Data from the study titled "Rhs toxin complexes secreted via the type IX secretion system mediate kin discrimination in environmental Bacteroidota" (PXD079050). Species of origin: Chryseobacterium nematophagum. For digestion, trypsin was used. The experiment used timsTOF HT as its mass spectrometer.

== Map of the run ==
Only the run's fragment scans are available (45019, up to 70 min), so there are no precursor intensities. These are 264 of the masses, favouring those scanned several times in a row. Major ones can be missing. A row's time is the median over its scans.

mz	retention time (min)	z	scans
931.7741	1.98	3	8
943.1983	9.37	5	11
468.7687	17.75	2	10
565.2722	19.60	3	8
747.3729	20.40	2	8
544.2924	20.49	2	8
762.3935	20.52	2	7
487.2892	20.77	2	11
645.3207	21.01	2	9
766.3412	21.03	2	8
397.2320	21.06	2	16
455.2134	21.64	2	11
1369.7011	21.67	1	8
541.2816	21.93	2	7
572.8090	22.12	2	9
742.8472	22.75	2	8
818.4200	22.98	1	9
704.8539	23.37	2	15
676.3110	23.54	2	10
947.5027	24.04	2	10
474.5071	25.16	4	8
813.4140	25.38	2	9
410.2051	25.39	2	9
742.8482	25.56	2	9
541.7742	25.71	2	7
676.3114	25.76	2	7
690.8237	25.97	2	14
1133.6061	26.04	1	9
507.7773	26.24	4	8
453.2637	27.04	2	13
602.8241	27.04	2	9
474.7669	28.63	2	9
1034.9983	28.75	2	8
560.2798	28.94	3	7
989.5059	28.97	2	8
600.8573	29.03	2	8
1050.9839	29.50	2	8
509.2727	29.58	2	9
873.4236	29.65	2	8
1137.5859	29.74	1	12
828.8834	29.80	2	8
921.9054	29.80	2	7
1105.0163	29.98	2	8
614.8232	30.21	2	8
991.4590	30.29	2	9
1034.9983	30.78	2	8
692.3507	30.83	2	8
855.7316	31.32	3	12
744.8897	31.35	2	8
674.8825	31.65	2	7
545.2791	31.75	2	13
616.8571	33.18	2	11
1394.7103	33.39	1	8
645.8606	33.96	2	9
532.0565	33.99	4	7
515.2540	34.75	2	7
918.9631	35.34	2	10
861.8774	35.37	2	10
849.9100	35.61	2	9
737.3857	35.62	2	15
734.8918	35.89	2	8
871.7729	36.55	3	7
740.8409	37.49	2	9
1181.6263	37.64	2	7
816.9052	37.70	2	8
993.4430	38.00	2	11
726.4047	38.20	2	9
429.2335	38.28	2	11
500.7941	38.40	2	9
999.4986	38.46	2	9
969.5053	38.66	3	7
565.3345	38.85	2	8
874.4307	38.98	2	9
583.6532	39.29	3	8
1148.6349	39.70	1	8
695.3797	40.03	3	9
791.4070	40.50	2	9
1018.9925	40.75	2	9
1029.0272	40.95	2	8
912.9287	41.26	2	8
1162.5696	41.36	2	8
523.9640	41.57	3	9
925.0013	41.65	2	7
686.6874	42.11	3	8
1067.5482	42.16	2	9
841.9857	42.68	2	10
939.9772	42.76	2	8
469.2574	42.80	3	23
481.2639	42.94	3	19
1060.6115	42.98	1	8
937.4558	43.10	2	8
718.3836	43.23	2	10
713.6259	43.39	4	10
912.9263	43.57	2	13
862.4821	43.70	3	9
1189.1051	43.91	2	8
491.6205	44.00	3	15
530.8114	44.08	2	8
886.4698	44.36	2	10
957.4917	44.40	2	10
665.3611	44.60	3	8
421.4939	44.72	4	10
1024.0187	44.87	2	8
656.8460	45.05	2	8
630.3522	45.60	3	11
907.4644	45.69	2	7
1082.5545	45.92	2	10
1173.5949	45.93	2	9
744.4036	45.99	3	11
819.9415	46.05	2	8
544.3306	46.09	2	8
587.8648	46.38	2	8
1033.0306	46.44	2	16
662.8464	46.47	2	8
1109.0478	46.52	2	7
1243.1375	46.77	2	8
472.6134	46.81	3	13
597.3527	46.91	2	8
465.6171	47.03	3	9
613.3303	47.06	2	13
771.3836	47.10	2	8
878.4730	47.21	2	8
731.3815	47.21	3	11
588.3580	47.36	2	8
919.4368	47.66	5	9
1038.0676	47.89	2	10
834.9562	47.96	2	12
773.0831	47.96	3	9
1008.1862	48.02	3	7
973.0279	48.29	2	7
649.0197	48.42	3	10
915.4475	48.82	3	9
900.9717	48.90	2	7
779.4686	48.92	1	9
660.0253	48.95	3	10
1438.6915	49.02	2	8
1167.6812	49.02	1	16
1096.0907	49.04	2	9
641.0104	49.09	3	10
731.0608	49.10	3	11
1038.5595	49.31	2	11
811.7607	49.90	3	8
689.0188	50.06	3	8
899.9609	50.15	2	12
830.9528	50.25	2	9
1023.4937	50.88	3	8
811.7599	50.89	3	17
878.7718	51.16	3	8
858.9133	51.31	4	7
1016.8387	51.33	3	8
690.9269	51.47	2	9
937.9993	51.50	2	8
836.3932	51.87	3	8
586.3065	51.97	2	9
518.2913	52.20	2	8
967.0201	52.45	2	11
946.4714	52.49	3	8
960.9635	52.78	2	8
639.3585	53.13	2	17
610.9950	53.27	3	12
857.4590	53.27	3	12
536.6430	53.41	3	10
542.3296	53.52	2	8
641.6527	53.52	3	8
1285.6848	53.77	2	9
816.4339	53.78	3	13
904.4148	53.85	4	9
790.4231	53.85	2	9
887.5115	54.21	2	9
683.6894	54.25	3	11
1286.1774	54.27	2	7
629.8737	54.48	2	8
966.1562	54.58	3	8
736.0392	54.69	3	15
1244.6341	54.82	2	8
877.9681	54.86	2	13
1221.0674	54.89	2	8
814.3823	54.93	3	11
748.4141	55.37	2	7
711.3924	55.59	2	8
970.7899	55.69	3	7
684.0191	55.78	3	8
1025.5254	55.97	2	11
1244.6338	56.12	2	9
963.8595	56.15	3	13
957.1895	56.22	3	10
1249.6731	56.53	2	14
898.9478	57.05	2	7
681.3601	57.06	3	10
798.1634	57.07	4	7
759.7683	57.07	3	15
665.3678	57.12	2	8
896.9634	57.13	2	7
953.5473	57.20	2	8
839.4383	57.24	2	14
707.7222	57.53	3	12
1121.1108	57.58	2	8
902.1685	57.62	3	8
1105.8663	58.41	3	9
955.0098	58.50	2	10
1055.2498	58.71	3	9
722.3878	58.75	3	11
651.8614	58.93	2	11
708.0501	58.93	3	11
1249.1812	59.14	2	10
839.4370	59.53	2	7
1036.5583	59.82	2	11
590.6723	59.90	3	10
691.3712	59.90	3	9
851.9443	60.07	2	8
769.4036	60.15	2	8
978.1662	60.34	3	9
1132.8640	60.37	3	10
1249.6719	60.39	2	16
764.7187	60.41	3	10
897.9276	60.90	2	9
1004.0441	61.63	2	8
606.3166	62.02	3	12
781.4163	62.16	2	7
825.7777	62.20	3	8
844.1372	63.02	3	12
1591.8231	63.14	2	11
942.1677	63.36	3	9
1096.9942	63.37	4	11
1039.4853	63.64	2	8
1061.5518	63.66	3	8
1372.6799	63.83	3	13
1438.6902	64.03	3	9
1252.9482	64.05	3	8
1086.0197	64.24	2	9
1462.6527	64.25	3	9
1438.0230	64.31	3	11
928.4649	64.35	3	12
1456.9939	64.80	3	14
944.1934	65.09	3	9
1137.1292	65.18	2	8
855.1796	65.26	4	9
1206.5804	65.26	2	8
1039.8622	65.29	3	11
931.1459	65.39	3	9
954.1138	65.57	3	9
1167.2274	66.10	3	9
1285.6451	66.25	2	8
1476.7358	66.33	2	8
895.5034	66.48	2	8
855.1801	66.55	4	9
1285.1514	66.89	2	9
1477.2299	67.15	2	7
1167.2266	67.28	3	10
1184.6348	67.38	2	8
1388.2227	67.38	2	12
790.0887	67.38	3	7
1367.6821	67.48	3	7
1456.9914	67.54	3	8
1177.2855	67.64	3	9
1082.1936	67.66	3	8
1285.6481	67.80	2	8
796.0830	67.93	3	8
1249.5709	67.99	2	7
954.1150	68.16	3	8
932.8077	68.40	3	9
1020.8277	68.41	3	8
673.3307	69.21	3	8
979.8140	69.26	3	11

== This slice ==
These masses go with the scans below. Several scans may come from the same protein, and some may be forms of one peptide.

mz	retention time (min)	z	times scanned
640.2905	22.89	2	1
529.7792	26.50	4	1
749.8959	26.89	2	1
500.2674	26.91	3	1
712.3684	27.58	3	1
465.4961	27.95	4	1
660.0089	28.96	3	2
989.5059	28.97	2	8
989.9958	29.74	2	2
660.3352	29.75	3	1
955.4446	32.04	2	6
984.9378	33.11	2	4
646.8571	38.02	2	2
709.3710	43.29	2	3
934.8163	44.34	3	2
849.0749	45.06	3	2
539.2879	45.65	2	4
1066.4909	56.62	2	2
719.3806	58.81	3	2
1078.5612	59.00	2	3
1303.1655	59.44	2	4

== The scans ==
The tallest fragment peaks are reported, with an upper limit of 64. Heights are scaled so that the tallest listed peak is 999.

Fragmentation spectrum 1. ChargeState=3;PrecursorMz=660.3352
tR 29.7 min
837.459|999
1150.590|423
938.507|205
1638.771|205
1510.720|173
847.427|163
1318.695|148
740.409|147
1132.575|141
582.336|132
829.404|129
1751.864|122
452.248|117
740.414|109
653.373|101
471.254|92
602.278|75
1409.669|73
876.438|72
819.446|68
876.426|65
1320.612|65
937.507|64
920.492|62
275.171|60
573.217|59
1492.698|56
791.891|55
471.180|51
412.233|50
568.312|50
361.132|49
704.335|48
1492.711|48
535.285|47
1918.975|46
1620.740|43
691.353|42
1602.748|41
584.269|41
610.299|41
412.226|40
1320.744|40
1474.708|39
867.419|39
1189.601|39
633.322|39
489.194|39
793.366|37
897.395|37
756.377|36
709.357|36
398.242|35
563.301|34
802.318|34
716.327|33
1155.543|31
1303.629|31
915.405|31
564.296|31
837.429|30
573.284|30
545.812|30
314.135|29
Sequence: LNLGATSGN(deam)PDTPSAGIHGAK
Confidence in the match: 98%
Peak assignments: 275.171 -> y3; 314.135 -> PDT internal; 398.242 -> b4; 412.233 -> y4; 452.248 -> b5-NH3; 582.336 -> y6; 633.322 -> y13^2; 653.373 -> y7; 740.409 -> y8; 819.446 -> y9-H2O; 829.404 -> b9; 837.459 -> y9; 867.419 -> y19-H2O^2; 876.426 -> y19^2; 920.492 -> y10-H2O; 938.507 -> y10; 1132.575 -> y12-H2O; 1150.590 -> y12; 1409.669 -> y15; 1492.698 -> y16-H2O; 1510.720 -> y16; 1620.740 -> y18-H2O; 1638.771 -> y18; 1751.864 -> y19

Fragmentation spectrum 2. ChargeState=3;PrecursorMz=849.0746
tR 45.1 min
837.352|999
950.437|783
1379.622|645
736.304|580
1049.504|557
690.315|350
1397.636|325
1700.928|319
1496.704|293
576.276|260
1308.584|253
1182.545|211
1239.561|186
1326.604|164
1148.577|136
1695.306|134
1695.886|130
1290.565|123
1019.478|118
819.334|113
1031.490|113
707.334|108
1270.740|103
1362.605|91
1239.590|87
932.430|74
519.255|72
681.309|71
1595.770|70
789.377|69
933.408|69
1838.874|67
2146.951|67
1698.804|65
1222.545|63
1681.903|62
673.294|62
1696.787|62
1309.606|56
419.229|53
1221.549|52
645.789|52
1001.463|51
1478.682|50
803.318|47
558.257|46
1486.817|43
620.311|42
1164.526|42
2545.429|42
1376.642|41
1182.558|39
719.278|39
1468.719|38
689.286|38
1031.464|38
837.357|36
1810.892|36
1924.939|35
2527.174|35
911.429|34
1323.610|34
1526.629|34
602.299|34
Sequence: TGLFSNSPTNYGSAVVLTC(cam)GSNGNK
Confidence in the match: 99%
Peak assignments: 419.229 -> b4; 519.255 -> y5; 558.257 -> y6-H2O; 576.276 -> y6; 602.299 -> b6-H2O; 620.311 -> b6; 690.315 -> b7-NH3; 707.334 -> b7; 719.278 -> y7-NH3; 736.304 -> y7; 819.334 -> y8-H2O; 837.352 -> y8; 911.429 -> y18-NH3^2; 932.430 -> y9-H2O; 933.408 -> y9-NH3; 950.437 -> y9; 1001.463 -> b10-H2O; 1019.478 -> b10; 1031.490 -> y10-H2O; 1049.504 -> y10; 1148.577 -> y11; 1164.526 -> b11-H2O; 1182.545 -> b11; 1221.549 -> b12-H2O; 1222.545 -> b12-NH3; 1239.561 -> b12; 1308.584 -> b13-H2O; 1326.604 -> b13; 1379.622 -> b14-H2O; 1397.636 -> b14; 1478.682 -> b15-H2O; 1496.704 -> b15; 1595.770 -> b16; 1838.874 -> y18

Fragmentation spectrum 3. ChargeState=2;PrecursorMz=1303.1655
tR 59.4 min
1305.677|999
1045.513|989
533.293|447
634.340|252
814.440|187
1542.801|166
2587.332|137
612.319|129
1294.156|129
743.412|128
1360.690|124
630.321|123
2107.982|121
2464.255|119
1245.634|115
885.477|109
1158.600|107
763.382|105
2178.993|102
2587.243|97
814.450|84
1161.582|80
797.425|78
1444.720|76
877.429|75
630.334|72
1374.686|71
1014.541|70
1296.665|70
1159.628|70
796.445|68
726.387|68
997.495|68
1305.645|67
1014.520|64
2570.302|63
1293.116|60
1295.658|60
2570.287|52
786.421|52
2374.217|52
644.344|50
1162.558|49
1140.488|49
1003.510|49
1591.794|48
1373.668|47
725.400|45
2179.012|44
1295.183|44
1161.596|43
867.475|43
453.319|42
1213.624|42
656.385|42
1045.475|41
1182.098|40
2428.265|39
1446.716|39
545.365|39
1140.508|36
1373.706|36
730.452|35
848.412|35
Sequence: MVNATLLAAEFAQSLPANETPSTTK
Confidence in the match: 99%
Peak assignments: 533.293 -> y5; 612.319 -> b6-H2O; 634.340 -> y6; 725.400 -> b7-H2O; 726.387 -> b7-NH3; 743.412 -> b7; 763.382 -> y7; 796.445 -> b8-H2O; 797.425 -> b8-NH3; 814.450 -> b8; 867.475 -> b9-H2O; 877.429 -> y8; 885.477 -> b9; 997.495 -> b10-NH3; 1014.520 -> b10; 1045.513 -> y10; 1158.600 -> y11; 1161.596 -> b11; 1245.634 -> y12; 1294.156 -> parent-H2O^2; 1360.690 -> b13; 1444.720 -> y14; 1542.801 -> b15-H2O; 1591.794 -> y15

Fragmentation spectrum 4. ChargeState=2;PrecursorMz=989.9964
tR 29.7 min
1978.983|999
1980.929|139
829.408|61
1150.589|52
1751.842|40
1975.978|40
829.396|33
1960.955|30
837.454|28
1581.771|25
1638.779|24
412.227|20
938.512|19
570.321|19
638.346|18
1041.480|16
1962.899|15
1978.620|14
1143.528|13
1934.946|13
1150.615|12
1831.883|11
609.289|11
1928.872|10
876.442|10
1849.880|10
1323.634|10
Same neutral mass as scan 1, in a different charge state and at about the same time. The peaks in common include scan 1's b9, y4, y9, y10, y12, y18, y19 and y19^2.
Sequence: LNLGATSGN(deam)PDTPSAGIHGAK
Confidence in the match: 80%
Peak assignments: 412.227 -> y4; 570.321 -> b6; 829.408 -> b9; 837.454 -> y9; 876.442 -> y19^2; 938.512 -> y10; 1041.480 -> b11; 1150.589 -> y12; 1581.771 -> y17; 1638.779 -> y18; 1751.842 -> y19; 1978.983 -> parent

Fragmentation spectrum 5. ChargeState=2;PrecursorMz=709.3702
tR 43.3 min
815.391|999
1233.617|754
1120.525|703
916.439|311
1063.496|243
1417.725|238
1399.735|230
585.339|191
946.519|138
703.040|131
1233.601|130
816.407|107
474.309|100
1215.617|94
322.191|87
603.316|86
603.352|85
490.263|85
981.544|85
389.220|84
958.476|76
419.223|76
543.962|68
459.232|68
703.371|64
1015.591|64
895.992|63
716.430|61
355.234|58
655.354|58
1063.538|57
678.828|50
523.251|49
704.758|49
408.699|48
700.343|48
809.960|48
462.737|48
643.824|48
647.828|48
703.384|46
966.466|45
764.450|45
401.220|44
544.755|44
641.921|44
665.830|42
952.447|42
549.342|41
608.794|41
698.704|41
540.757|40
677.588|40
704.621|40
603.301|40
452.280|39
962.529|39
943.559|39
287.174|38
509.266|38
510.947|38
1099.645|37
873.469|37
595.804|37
Sequence: IAIGFTPDEEIGR
Confidence in the match: 99%
Peak assignments: 355.234 -> b4; 389.220 -> AIGF internal; 523.251 -> y9-H2O^2; 585.339 -> b6-H2O; 603.316 -> y5; 603.352 -> b6; 608.794 -> y11-NH3^2; 643.824 -> y12-H2O^2; 815.391 -> y7; 916.439 -> y8; 1063.496 -> y9; 1120.525 -> y10; 1215.617 -> y11-H2O; 1233.617 -> y11

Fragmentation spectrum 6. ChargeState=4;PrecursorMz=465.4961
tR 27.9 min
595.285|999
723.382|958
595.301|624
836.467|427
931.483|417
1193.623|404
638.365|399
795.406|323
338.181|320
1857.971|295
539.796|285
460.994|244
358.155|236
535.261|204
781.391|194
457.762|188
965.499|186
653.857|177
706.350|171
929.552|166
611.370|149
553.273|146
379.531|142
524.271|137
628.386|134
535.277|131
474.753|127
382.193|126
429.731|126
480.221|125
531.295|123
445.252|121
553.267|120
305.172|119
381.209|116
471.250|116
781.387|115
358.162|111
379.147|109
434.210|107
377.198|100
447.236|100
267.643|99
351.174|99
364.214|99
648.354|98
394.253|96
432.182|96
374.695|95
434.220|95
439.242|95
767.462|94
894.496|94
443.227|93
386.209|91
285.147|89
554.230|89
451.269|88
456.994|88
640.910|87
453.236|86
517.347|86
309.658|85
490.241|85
Sequence: HGKETIDLEIKEQYR
Confidence in the match: 99%
Peak assignments: 305.172 -> b3-H2O; 338.181 -> y2; 358.162 -> DLE internal; 379.531 -> b10^3; 382.193 -> b7-H2O^2; 434.210 -> b4-H2O; 460.994 -> parent-H2O^4; 531.295 -> y8-NH3^2; 535.261 -> b5-H2O; 539.796 -> y8^2; 553.273 -> b5; 595.285 -> y4; 648.354 -> b6-H2O; 653.857 -> y10^2; 706.350 -> y5-NH3; 723.382 -> y5; 781.387 -> b7; 836.467 -> y6; 965.499 -> y7; 1193.623 -> y9

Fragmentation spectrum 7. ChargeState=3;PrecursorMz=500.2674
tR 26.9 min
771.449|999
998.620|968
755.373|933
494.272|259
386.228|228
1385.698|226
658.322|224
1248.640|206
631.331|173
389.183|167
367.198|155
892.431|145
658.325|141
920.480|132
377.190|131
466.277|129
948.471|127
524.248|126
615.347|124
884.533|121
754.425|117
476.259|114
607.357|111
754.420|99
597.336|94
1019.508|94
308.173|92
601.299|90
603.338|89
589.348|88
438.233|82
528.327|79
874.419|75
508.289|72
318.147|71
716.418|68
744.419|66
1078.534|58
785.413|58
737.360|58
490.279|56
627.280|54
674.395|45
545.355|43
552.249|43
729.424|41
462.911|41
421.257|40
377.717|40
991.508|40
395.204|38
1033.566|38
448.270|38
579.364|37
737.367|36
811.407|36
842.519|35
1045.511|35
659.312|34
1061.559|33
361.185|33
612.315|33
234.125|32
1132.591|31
Sequence: IHGLSVHPGYAYGK
Confidence in the match: 99%
Peak assignments: 308.173 -> b3; 318.147 -> PGY internal; 367.198 -> y3; 389.183 -> PGYA internal; 395.204 -> HGLS internal; 421.257 -> b4; 438.233 -> y4; 490.279 -> b5-H2O; 508.289 -> b5; 552.249 -> PGYAY internal; 579.364 -> a6; 589.348 -> b6-H2O; 601.299 -> y5; 607.357 -> b6; 658.322 -> y6; 716.418 -> a7; 744.419 -> b7; 755.373 -> y7; 892.431 -> y8; 991.508 -> y9; 1033.566 -> a10; 1061.559 -> b10; 1078.534 -> y10; 1132.591 -> b11; 1248.640 -> y12; 1385.698 -> y13

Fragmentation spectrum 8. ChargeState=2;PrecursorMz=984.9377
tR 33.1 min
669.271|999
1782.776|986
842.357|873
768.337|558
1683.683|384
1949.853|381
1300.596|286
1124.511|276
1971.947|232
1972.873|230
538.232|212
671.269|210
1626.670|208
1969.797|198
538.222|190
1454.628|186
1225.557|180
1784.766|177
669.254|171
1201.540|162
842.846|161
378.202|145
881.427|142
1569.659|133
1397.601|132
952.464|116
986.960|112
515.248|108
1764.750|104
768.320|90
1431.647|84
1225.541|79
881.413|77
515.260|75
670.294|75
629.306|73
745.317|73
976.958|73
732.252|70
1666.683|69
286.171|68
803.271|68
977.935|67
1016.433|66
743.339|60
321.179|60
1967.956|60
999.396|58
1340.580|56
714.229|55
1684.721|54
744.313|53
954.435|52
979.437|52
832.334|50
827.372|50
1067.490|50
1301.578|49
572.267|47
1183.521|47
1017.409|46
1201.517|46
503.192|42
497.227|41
Sequence: SVVGGDGGDTGDALVMC(cam)GSSK
Confidence in the match: 99%
Peak assignments: 286.171 -> b3; 321.179 -> y3; 378.202 -> y4; 497.227 -> b6-H2O; 515.248 -> b6; 538.232 -> y5; 572.267 -> b7; 669.271 -> y6; 744.313 -> b9; 768.337 -> y7; 842.357 -> y18^2; 881.427 -> y8; 952.464 -> y9; 999.396 -> b12-H2O; 1017.409 -> b12; 1067.490 -> y10; 1124.511 -> y11; 1183.521 -> b14-H2O; 1201.540 -> b14; 1225.557 -> y12; 1300.596 -> b15; 1340.580 -> y13; 1397.601 -> y14; 1431.647 -> b16; 1454.628 -> y15; 1569.659 -> y16; 1626.670 -> y17; 1666.683 -> y18-NH3; 1683.683 -> y18; 1764.750 -> y19-H2O; 1782.776 -> y19

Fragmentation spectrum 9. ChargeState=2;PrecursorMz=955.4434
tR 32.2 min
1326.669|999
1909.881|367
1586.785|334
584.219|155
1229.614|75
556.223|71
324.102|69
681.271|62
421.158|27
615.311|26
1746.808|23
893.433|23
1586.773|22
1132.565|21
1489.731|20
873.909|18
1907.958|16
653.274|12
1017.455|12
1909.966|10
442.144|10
Sequence: YC(cam)PYPPPAASDTGSLSAR
Confidence in the match: 90%
Peak assignments: 324.102 -> b2; 421.158 -> b3; 556.223 -> a4; 584.219 -> b4; 615.311 -> y13^2; 653.274 -> a5; 681.271 -> b5; 873.909 -> y17^2; 893.433 -> y9; 1017.455 -> b9; 1132.565 -> y12; 1229.614 -> y13; 1326.669 -> y14; 1489.731 -> y15; 1586.785 -> y16; 1746.808 -> y17; 1909.881 -> parent

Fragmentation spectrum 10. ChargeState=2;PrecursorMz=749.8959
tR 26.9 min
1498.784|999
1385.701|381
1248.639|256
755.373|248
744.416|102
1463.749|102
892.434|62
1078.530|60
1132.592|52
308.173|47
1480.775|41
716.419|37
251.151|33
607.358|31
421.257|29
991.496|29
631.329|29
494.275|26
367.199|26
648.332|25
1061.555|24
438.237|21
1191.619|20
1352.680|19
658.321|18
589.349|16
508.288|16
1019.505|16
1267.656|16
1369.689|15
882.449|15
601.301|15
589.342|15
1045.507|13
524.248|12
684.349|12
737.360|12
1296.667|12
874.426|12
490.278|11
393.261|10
Same neutral mass as scan 7, in a different charge state and at about the same time. Shared peaks include that scan's y5, y6, y7, y8, y9, y10, y12 and y13.
Sequence: IHGLSVHPGYAYGK
Confidence in the match: 99%
Peak assignments: 251.151 -> b2; 308.173 -> b3; 367.199 -> y3; 393.261 -> a4; 421.257 -> b4; 438.237 -> y4; 490.278 -> b5-H2O; 508.288 -> b5; 589.342 -> b6-H2O; 601.301 -> y5; 607.358 -> b6; 648.332 -> b12^2; 658.321 -> y6; 684.349 -> y13-H2O^2; 716.419 -> a7; 744.416 -> b7; 755.373 -> y7; 892.434 -> y8; 991.496 -> y9; 1061.555 -> b10; 1078.530 -> y10; 1132.592 -> b11; 1191.619 -> y11; 1248.639 -> y12; 1352.680 -> b13; 1385.701 -> y13; 1498.784 -> parent

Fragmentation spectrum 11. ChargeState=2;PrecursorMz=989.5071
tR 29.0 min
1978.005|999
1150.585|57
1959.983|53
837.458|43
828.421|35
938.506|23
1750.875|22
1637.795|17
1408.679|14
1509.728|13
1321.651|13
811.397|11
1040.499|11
Compared with scan 1, this peptide measures about 0.98 Da lighter. Recurring here: that scan's y9, y10 and y12. Shifted by that mass: that scan's b9 to 828.421, y15 to 1408.679, y16 to 1509.728, y18 to 1637.795, y19 to 1750.875.
Sequence: LNLGATSGNPDTPSAGIHGAK
Confidence in the match: 90%
Peak assignments: 811.397 -> b9-NH3; 828.421 -> b9; 837.458 -> y9; 938.506 -> y10; 1040.499 -> b11; 1150.585 -> y12; 1321.651 -> y14; 1408.679 -> y15; 1509.728 -> y16; 1637.795 -> y18; 1750.875 -> y19; 1978.005 -> parent

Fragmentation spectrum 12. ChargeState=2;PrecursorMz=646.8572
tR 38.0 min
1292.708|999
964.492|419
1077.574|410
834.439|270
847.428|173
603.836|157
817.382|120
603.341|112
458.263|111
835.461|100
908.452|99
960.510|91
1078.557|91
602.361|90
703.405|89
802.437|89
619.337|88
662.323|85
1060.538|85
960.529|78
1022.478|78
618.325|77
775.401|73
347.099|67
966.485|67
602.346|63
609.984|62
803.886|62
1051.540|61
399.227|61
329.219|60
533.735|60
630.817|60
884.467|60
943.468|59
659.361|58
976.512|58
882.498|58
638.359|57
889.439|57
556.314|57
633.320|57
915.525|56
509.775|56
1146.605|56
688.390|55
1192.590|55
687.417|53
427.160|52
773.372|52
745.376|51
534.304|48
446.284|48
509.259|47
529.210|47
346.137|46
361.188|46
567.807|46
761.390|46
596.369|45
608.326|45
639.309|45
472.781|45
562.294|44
Sequence: SKIEFNQLWK
Confidence in the match: 99%
Peak assignments: 329.219 -> b3; 446.284 -> y3; 458.263 -> b4; 603.341 -> y9^2; 688.390 -> y5; 835.461 -> y6; 847.428 -> b7; 960.510 -> b8; 964.492 -> y7; 1060.538 -> y8-NH3; 1077.574 -> y8; 1146.605 -> b9; 1292.708 -> parent

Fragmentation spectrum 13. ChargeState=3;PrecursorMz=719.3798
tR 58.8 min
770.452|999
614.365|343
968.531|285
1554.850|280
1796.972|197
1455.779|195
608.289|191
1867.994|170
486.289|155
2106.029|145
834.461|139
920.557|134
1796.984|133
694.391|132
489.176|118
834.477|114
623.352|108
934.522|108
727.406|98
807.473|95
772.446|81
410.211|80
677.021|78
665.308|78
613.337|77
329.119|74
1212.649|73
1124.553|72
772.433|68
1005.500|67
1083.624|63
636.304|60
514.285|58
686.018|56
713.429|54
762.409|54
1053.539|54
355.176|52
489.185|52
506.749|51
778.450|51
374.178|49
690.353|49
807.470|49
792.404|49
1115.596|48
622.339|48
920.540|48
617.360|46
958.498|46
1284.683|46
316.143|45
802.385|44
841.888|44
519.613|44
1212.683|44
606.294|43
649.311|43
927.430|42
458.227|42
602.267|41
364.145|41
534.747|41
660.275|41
Sequence: AGC(cam)AEIVTAAEYLIAHPEIK
Confidence in the match: 99%
Peak assignments: 486.289 -> y4; 489.176 -> b5; 602.267 -> b6; 623.352 -> y5; 694.391 -> y6; 802.385 -> b8; 807.473 -> y7; 834.477 -> y15^2; 920.557 -> y8; 934.522 -> y17^2; 1005.500 -> b19^2; 1083.624 -> y9; 1212.649 -> y10; 1455.779 -> y13; 1554.850 -> y14; 1796.984 -> y16; 1867.994 -> y17

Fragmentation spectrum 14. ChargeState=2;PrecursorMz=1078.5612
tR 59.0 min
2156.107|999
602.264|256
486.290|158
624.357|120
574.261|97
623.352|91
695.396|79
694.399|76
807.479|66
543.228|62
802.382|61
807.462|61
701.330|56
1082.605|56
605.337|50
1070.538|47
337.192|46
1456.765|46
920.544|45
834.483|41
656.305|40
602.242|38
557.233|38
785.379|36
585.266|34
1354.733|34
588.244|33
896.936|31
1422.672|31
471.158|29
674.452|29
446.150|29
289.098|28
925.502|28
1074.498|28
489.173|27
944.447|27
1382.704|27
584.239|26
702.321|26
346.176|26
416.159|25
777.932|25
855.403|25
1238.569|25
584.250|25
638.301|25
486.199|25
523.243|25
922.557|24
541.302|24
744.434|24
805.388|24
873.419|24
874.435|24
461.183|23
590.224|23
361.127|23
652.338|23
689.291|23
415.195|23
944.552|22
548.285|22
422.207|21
Same neutral mass as scan 13, at another charge and at about the same time. Shared peaks include that scan's b6, b8, y4, y5, y6, y7, y8 and y15^2.
Sequence: AGC(cam)AEIVTAAEYLIAHPEIK
Confidence in the match: 99%
Peak assignments: 289.098 -> b3; 461.183 -> a5; 471.158 -> b5-H2O; 486.290 -> y4; 489.173 -> b5; 584.250 -> b6-H2O; 602.264 -> b6; 605.337 -> y5-H2O; 623.352 -> y5; 694.399 -> y6; 701.330 -> b7; 777.932 -> y14^2; 802.382 -> b8; 807.479 -> y7; 834.483 -> y15^2; 855.403 -> b9-H2O; 873.419 -> b9; 920.544 -> y8; 925.502 -> y17-H2O^2; 944.447 -> b10; 1354.733 -> y12; 2156.107 -> parent

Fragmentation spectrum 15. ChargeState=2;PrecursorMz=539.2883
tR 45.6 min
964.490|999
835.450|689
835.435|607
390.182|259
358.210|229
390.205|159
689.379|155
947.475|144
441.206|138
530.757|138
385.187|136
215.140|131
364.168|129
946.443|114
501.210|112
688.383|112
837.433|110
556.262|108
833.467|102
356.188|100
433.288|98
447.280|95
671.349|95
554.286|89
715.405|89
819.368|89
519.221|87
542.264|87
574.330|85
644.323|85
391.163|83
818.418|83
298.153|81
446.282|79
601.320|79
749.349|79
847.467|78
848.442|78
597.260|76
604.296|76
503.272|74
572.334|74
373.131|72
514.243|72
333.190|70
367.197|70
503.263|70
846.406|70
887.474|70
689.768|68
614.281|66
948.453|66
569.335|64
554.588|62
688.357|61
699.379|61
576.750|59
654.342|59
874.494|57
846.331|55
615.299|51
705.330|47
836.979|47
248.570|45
Relative to scan 12, this peptide measures about 215.14 Da lighter. Shared peaks include that scan's y3, y5, y6 and y7.
Sequence: IEFNQLWK
Confidence in the match: 99%
Peak assignments: 215.140 -> a2; 333.190 -> y2; 390.182 -> FNQ internal; 390.205 -> b3; 391.163 -> EFN internal; 446.282 -> y3; 503.263 -> FNQL internal; 519.221 -> EFNQ internal; 574.330 -> y4; 614.281 -> b5-H2O; 671.349 -> y5-NH3; 688.383 -> y5; 818.418 -> y6-NH3; 835.450 -> y6; 947.475 -> y7-NH3; 964.490 -> y7

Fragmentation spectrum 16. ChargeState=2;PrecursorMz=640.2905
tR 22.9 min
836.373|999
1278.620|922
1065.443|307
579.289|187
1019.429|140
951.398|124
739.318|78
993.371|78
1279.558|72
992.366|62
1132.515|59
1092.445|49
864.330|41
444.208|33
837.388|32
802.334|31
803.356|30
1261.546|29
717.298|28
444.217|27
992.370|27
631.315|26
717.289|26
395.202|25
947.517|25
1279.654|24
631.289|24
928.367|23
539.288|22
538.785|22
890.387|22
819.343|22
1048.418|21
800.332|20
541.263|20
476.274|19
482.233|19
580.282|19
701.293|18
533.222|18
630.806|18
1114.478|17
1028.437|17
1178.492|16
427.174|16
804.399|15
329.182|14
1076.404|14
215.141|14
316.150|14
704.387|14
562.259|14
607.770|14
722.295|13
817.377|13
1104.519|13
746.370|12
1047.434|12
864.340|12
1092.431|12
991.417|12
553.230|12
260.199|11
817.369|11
Sequence: TINDPC(cam)PSGYR
Confidence in the match: 99%
Peak assignments: 215.141 -> b2; 329.182 -> b3; 395.202 -> y3; 444.208 -> b4; 482.233 -> y4; 533.222 -> y9^2; 541.263 -> b5; 562.259 -> y5-NH3; 579.289 -> y5; 631.289 -> parent-H2O^2; 701.293 -> b6; 722.295 -> y6-NH3; 739.318 -> y6; 819.343 -> y7-NH3; 836.373 -> y7; 951.398 -> y8; 1047.434 -> y9-H2O; 1048.418 -> y9-NH3; 1065.443 -> y9

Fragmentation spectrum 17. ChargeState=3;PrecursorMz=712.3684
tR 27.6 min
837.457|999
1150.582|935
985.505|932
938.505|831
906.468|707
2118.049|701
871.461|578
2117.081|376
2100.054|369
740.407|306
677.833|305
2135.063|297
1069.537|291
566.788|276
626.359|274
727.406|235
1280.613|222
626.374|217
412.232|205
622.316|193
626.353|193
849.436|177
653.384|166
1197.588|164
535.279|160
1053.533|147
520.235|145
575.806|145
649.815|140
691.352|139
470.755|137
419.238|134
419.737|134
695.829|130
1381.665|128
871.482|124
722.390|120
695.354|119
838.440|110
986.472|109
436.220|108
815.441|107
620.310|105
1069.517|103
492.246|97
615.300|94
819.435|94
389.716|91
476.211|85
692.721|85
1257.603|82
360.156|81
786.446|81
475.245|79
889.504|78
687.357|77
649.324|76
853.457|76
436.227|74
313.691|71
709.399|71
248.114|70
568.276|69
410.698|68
Against scan 1, this peptide measures about 156.10 Da heavier. Recurring here: that scan's y4, y7, y8, y9, y10 and y12. Shifted by that mass: scan 1's b9 to 985.505 (b10 here).
Sequence: RLN(deam)LGATSGNPDTPSAGIHGAK
Confidence in the match: 85%
Peak assignments: 313.691 -> b6^2; 412.232 -> y4; 419.238 -> y9^2; 419.737 -> y9^2 isotope; 436.227 -> b9^2; 566.788 -> y12-H2O^2; 575.806 -> y12^2; 626.359 -> b6; 649.815 -> b13^2; 653.384 -> y7; 695.829 -> y15-H2O^2; 709.399 -> b7-H2O; 722.390 -> y8-H2O; 727.406 -> b7; 740.407 -> y8; 819.435 -> y9-H2O; 837.457 -> y9; 853.457 -> b9-H2O; 871.461 -> b9; 938.505 -> y10; 985.505 -> b10; 986.472 -> b21-NH3^2; 1053.533 -> y11; 1150.582 -> y12; 1197.588 -> b12; 1280.613 -> b13-H2O

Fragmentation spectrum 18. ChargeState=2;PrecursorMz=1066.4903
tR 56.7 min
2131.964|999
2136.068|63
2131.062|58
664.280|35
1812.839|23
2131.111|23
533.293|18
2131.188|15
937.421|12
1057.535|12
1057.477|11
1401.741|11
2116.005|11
Sequence: GFDGFYHLMDLTSDVSEAK
Confidence in the match: 60%
Peak assignments: 533.293 -> y5; 937.421 -> b8; 1057.477 -> parent-H2O^2; 1812.839 -> y16; 2131.964 -> parent

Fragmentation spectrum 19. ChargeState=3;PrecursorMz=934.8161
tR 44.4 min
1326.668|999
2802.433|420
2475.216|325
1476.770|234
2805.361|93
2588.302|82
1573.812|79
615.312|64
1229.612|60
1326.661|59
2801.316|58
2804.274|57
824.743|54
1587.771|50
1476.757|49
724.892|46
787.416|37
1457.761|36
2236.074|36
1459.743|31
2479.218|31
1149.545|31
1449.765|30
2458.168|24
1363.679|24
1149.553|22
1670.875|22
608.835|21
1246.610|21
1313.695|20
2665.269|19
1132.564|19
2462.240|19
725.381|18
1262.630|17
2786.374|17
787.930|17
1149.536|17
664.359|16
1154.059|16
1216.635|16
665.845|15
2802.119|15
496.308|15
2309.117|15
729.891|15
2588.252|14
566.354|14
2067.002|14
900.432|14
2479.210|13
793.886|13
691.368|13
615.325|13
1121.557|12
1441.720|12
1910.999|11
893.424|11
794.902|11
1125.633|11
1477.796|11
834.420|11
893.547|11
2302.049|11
Relative to scan 9, this peptide measures about 892.55 Da heavier. The peaks in common include scan 9's y9, y12, y13, y13^2 and y14. Moved by the same mass: that scan's b2 to 1216.635 (b11 here), b3 to 1313.695 (b12 here), b4 to 1476.770 (b13 here), b5 to 1573.812 (b14 here).
Sequence: LTLPAAGLRYC(cam)PYPPPAASDTGSLSAR
Confidence in the match: 90%
Peak assignments: 496.308 -> b5; 608.835 -> b11^2; 615.312 -> y13^2; 691.368 -> y7; 729.891 -> b13-H2O^2; 787.416 -> b14^2; 793.886 -> y16^2; 893.424 -> y9; 893.547 -> b9; 1132.564 -> y12; 1154.059 -> y22^2; 1216.635 -> b11; 1229.612 -> y13; 1313.695 -> b12; 1326.668 -> y14; 1459.743 -> b13-NH3; 1476.770 -> b13; 1573.812 -> b14; 1670.875 -> b15; 2236.074 -> y21; 2458.168 -> y24-NH3; 2475.216 -> y24; 2588.302 -> y25; 2802.433 -> parent

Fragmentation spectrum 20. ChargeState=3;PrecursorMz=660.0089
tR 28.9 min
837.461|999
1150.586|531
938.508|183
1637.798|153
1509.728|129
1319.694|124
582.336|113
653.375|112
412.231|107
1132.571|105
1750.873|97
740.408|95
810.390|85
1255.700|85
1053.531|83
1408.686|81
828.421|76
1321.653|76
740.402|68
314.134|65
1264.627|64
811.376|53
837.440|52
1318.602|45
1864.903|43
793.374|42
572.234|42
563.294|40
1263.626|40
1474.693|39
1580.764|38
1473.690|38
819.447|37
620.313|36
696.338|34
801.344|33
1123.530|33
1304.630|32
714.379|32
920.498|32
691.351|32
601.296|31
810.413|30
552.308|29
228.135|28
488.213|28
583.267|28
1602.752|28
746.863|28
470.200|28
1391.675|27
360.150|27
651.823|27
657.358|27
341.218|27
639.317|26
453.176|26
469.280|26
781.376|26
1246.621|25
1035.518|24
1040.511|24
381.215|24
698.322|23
The same neutral mass as scan 11, in a different charge state and at about the same time. The peaks in common include that scan's y9, y10, y12, y14, y15, y16, y18 and y19.
Sequence: LNLGATSGNPDTPSAGIHGAK
Confidence in the match: 99%
Peak assignments: 228.135 -> b2; 314.134 -> PDT internal; 341.218 -> b3; 360.150 -> TSGN internal; 381.215 -> b4-NH3; 412.231 -> y4; 469.280 -> b5; 563.294 -> PSAGIH internal; 582.336 -> y6; 653.375 -> y7; 657.358 -> b7; 696.338 -> y15-NH3^2; 714.379 -> b8; 740.408 -> y8; 746.863 -> y16-NH3^2; 810.390 -> y18-H2O^2; 810.413 -> b9-H2O; 819.447 -> y9-H2O; 828.421 -> b9; 837.461 -> y9; 920.498 -> y10-H2O; 938.508 -> y10; 1035.518 -> y11-H2O; 1040.511 -> b11; 1053.531 -> y11; 1123.530 -> b12-H2O; 1132.571 -> y12-H2O; 1150.586 -> y12; 1246.621 -> y13-H2O; 1264.627 -> y13; 1304.630 -> y14-NH3; 1321.653 -> y14; 1408.686 -> y15; 1509.728 -> y16; 1580.764 -> y17; 1637.798 -> y18; 1750.873 -> y19; 1864.903 -> y20

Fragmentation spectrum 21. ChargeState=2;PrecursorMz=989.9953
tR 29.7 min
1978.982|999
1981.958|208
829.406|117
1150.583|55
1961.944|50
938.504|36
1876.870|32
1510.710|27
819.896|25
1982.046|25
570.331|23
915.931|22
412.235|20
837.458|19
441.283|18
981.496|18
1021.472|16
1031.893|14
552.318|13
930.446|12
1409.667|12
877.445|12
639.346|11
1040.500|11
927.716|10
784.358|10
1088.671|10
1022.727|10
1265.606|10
The same neutral mass as scan 1, at another charge and at about the same time. Recurring here: scan 1's b9, y4, y9, y10, y12, y15 and y16.
Sequence: LNLGATSGN(deam)PDTPSAGIHGAK
Confidence in the match: 90%
Peak assignments: 412.235 -> y4; 552.318 -> b6-H2O; 570.331 -> b6; 639.346 -> b7-H2O; 819.896 -> y18^2; 829.406 -> b9; 837.458 -> y9; 938.504 -> y10; 981.496 -> parent-NH3^2; 1150.583 -> y12; 1265.606 -> y13; 1409.667 -> y15; 1510.710 -> y16; 1978.982 -> parent

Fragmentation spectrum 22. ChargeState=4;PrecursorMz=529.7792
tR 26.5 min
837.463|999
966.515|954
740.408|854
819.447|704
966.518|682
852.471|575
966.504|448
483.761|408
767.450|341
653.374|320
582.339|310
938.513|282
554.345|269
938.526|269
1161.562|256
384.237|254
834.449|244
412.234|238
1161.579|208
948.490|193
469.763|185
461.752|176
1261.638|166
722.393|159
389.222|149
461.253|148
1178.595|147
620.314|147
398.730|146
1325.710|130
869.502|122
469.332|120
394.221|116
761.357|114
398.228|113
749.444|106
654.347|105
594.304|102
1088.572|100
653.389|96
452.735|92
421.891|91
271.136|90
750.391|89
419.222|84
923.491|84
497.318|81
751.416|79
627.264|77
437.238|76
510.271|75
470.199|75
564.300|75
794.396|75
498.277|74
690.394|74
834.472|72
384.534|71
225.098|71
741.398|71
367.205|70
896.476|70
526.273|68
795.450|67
Sequence: RLNLGAT(-h2o)SGNPDTPSAGIHGAK
Confidence in the match: 45%
Could also be: RLNLGATS(-h2o)GNPDTPSAGIHGAK - 40%
Same sequence; the site is what is uncertain.
Peak assignments, taking the likeliest candidate: 367.205 -> b3-NH3; 384.237 -> b3; 389.222 -> b8-H2O^2; 394.221 -> y4-H2O; 398.228 -> b8^2; 412.234 -> y4; 469.763 -> y10^2; 483.761 -> b10^2; 497.318 -> b4; 554.345 -> b5; 582.339 -> y6; 653.374 -> y7; 722.393 -> y8-H2O; 740.408 -> y8; 767.450 -> a8; 795.450 -> b8; 819.447 -> y9-H2O; 837.463 -> y9; 852.471 -> b9; 938.513 -> y10; 938.526 -> a10; 966.515 -> b10; 1161.562 -> b12-NH3; 1178.595 -> b12; 1261.638 -> b13-H2O

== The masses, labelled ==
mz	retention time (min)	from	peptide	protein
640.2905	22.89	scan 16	TINDPC(cam)PSGYR	Uncharacterized protein (A0A3M7L8X8)
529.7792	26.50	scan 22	RLNLGAT(-h2o)SGNPDTPSAGIHGAK (site uncertain)	Uncharacterized protein (A0A3M7L8X8)
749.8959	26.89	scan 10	IHGLSVHPGYAYGK	pepT
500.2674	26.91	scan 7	IHGLSVHPGYAYGK	pepT
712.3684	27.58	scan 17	RLN(deam)LGATSGNPDTPSAGIHGAK	Uncharacterized protein (A0A3M7L8X8)
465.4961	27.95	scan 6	HGKETIDLEIKEQYR	pepT
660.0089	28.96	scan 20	LNLGATSGNPDTPSAGIHGAK	Uncharacterized protein (A0A3M7L8X8)
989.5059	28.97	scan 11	LNLGATSGNPDTPSAGIHGAK	Uncharacterized protein (A0A3M7L8X8)
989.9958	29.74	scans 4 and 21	LNLGATSGN(deam)PDTPSAGIHGAK	Uncharacterized protein (A0A3M7L8X8)
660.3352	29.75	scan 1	LNLGATSGN(deam)PDTPSAGIHGAK	Uncharacterized protein (A0A3M7L8X8)
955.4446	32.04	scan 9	YC(cam)PYPPPAASDTGSLSAR	Uncharacterized protein (A0A3M7L8X8)
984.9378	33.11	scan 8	SVVGGDGGDTGDALVMC(cam)GSSK	Uncharacterized protein (A0A3M7L8X8)
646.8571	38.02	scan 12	SKIEFNQLWK	pepT
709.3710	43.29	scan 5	IAIGFTPDEEIGR	pepT
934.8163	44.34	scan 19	LTLPAAGLRYC(cam)PYPPPAASDTGSLSAR	Uncharacterized protein (A0A3M7L8X8)
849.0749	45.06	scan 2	TGLFSNSPTNYGSAVVLTC(cam)GSNGNK	Uncharacterized protein (A0A3M7L8X8)
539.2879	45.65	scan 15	IEFNQLWK	pepT
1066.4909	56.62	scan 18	GFDGFYHLMDLTSDVSEAK (uncertain)	pepT, if the peptide is right
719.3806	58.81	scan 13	AGC(cam)AEIVTAAEYLIAHPEIK	pepT
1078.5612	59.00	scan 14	AGC(cam)AEIVTAAEYLIAHPEIK	pepT
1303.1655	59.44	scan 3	MVNATLLAAEFAQSLPANETPSTTK	pepT

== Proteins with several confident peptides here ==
- Scans 1, 2, 8, 9, 11, 16, 17, 19, 20, 21 and 22: 7 peptides of Uncharacterized protein (D1632_15980, A0A3M7L8X8). These scans cover residues 457-477, 481-502, 542-552 and 571-622 of its 670 residues. Scan 4 may belong here too.
- Scans 3, 5, 6, 7, 10, 12, 13, 14 and 15: 7 peptides of Peptidase T (pepT, A0A3M7LH45). These scans cover residues 2-11, 155-174, 178-190, 230-268 and 318-332 of its 415 residues. Scan 18 may belong here too.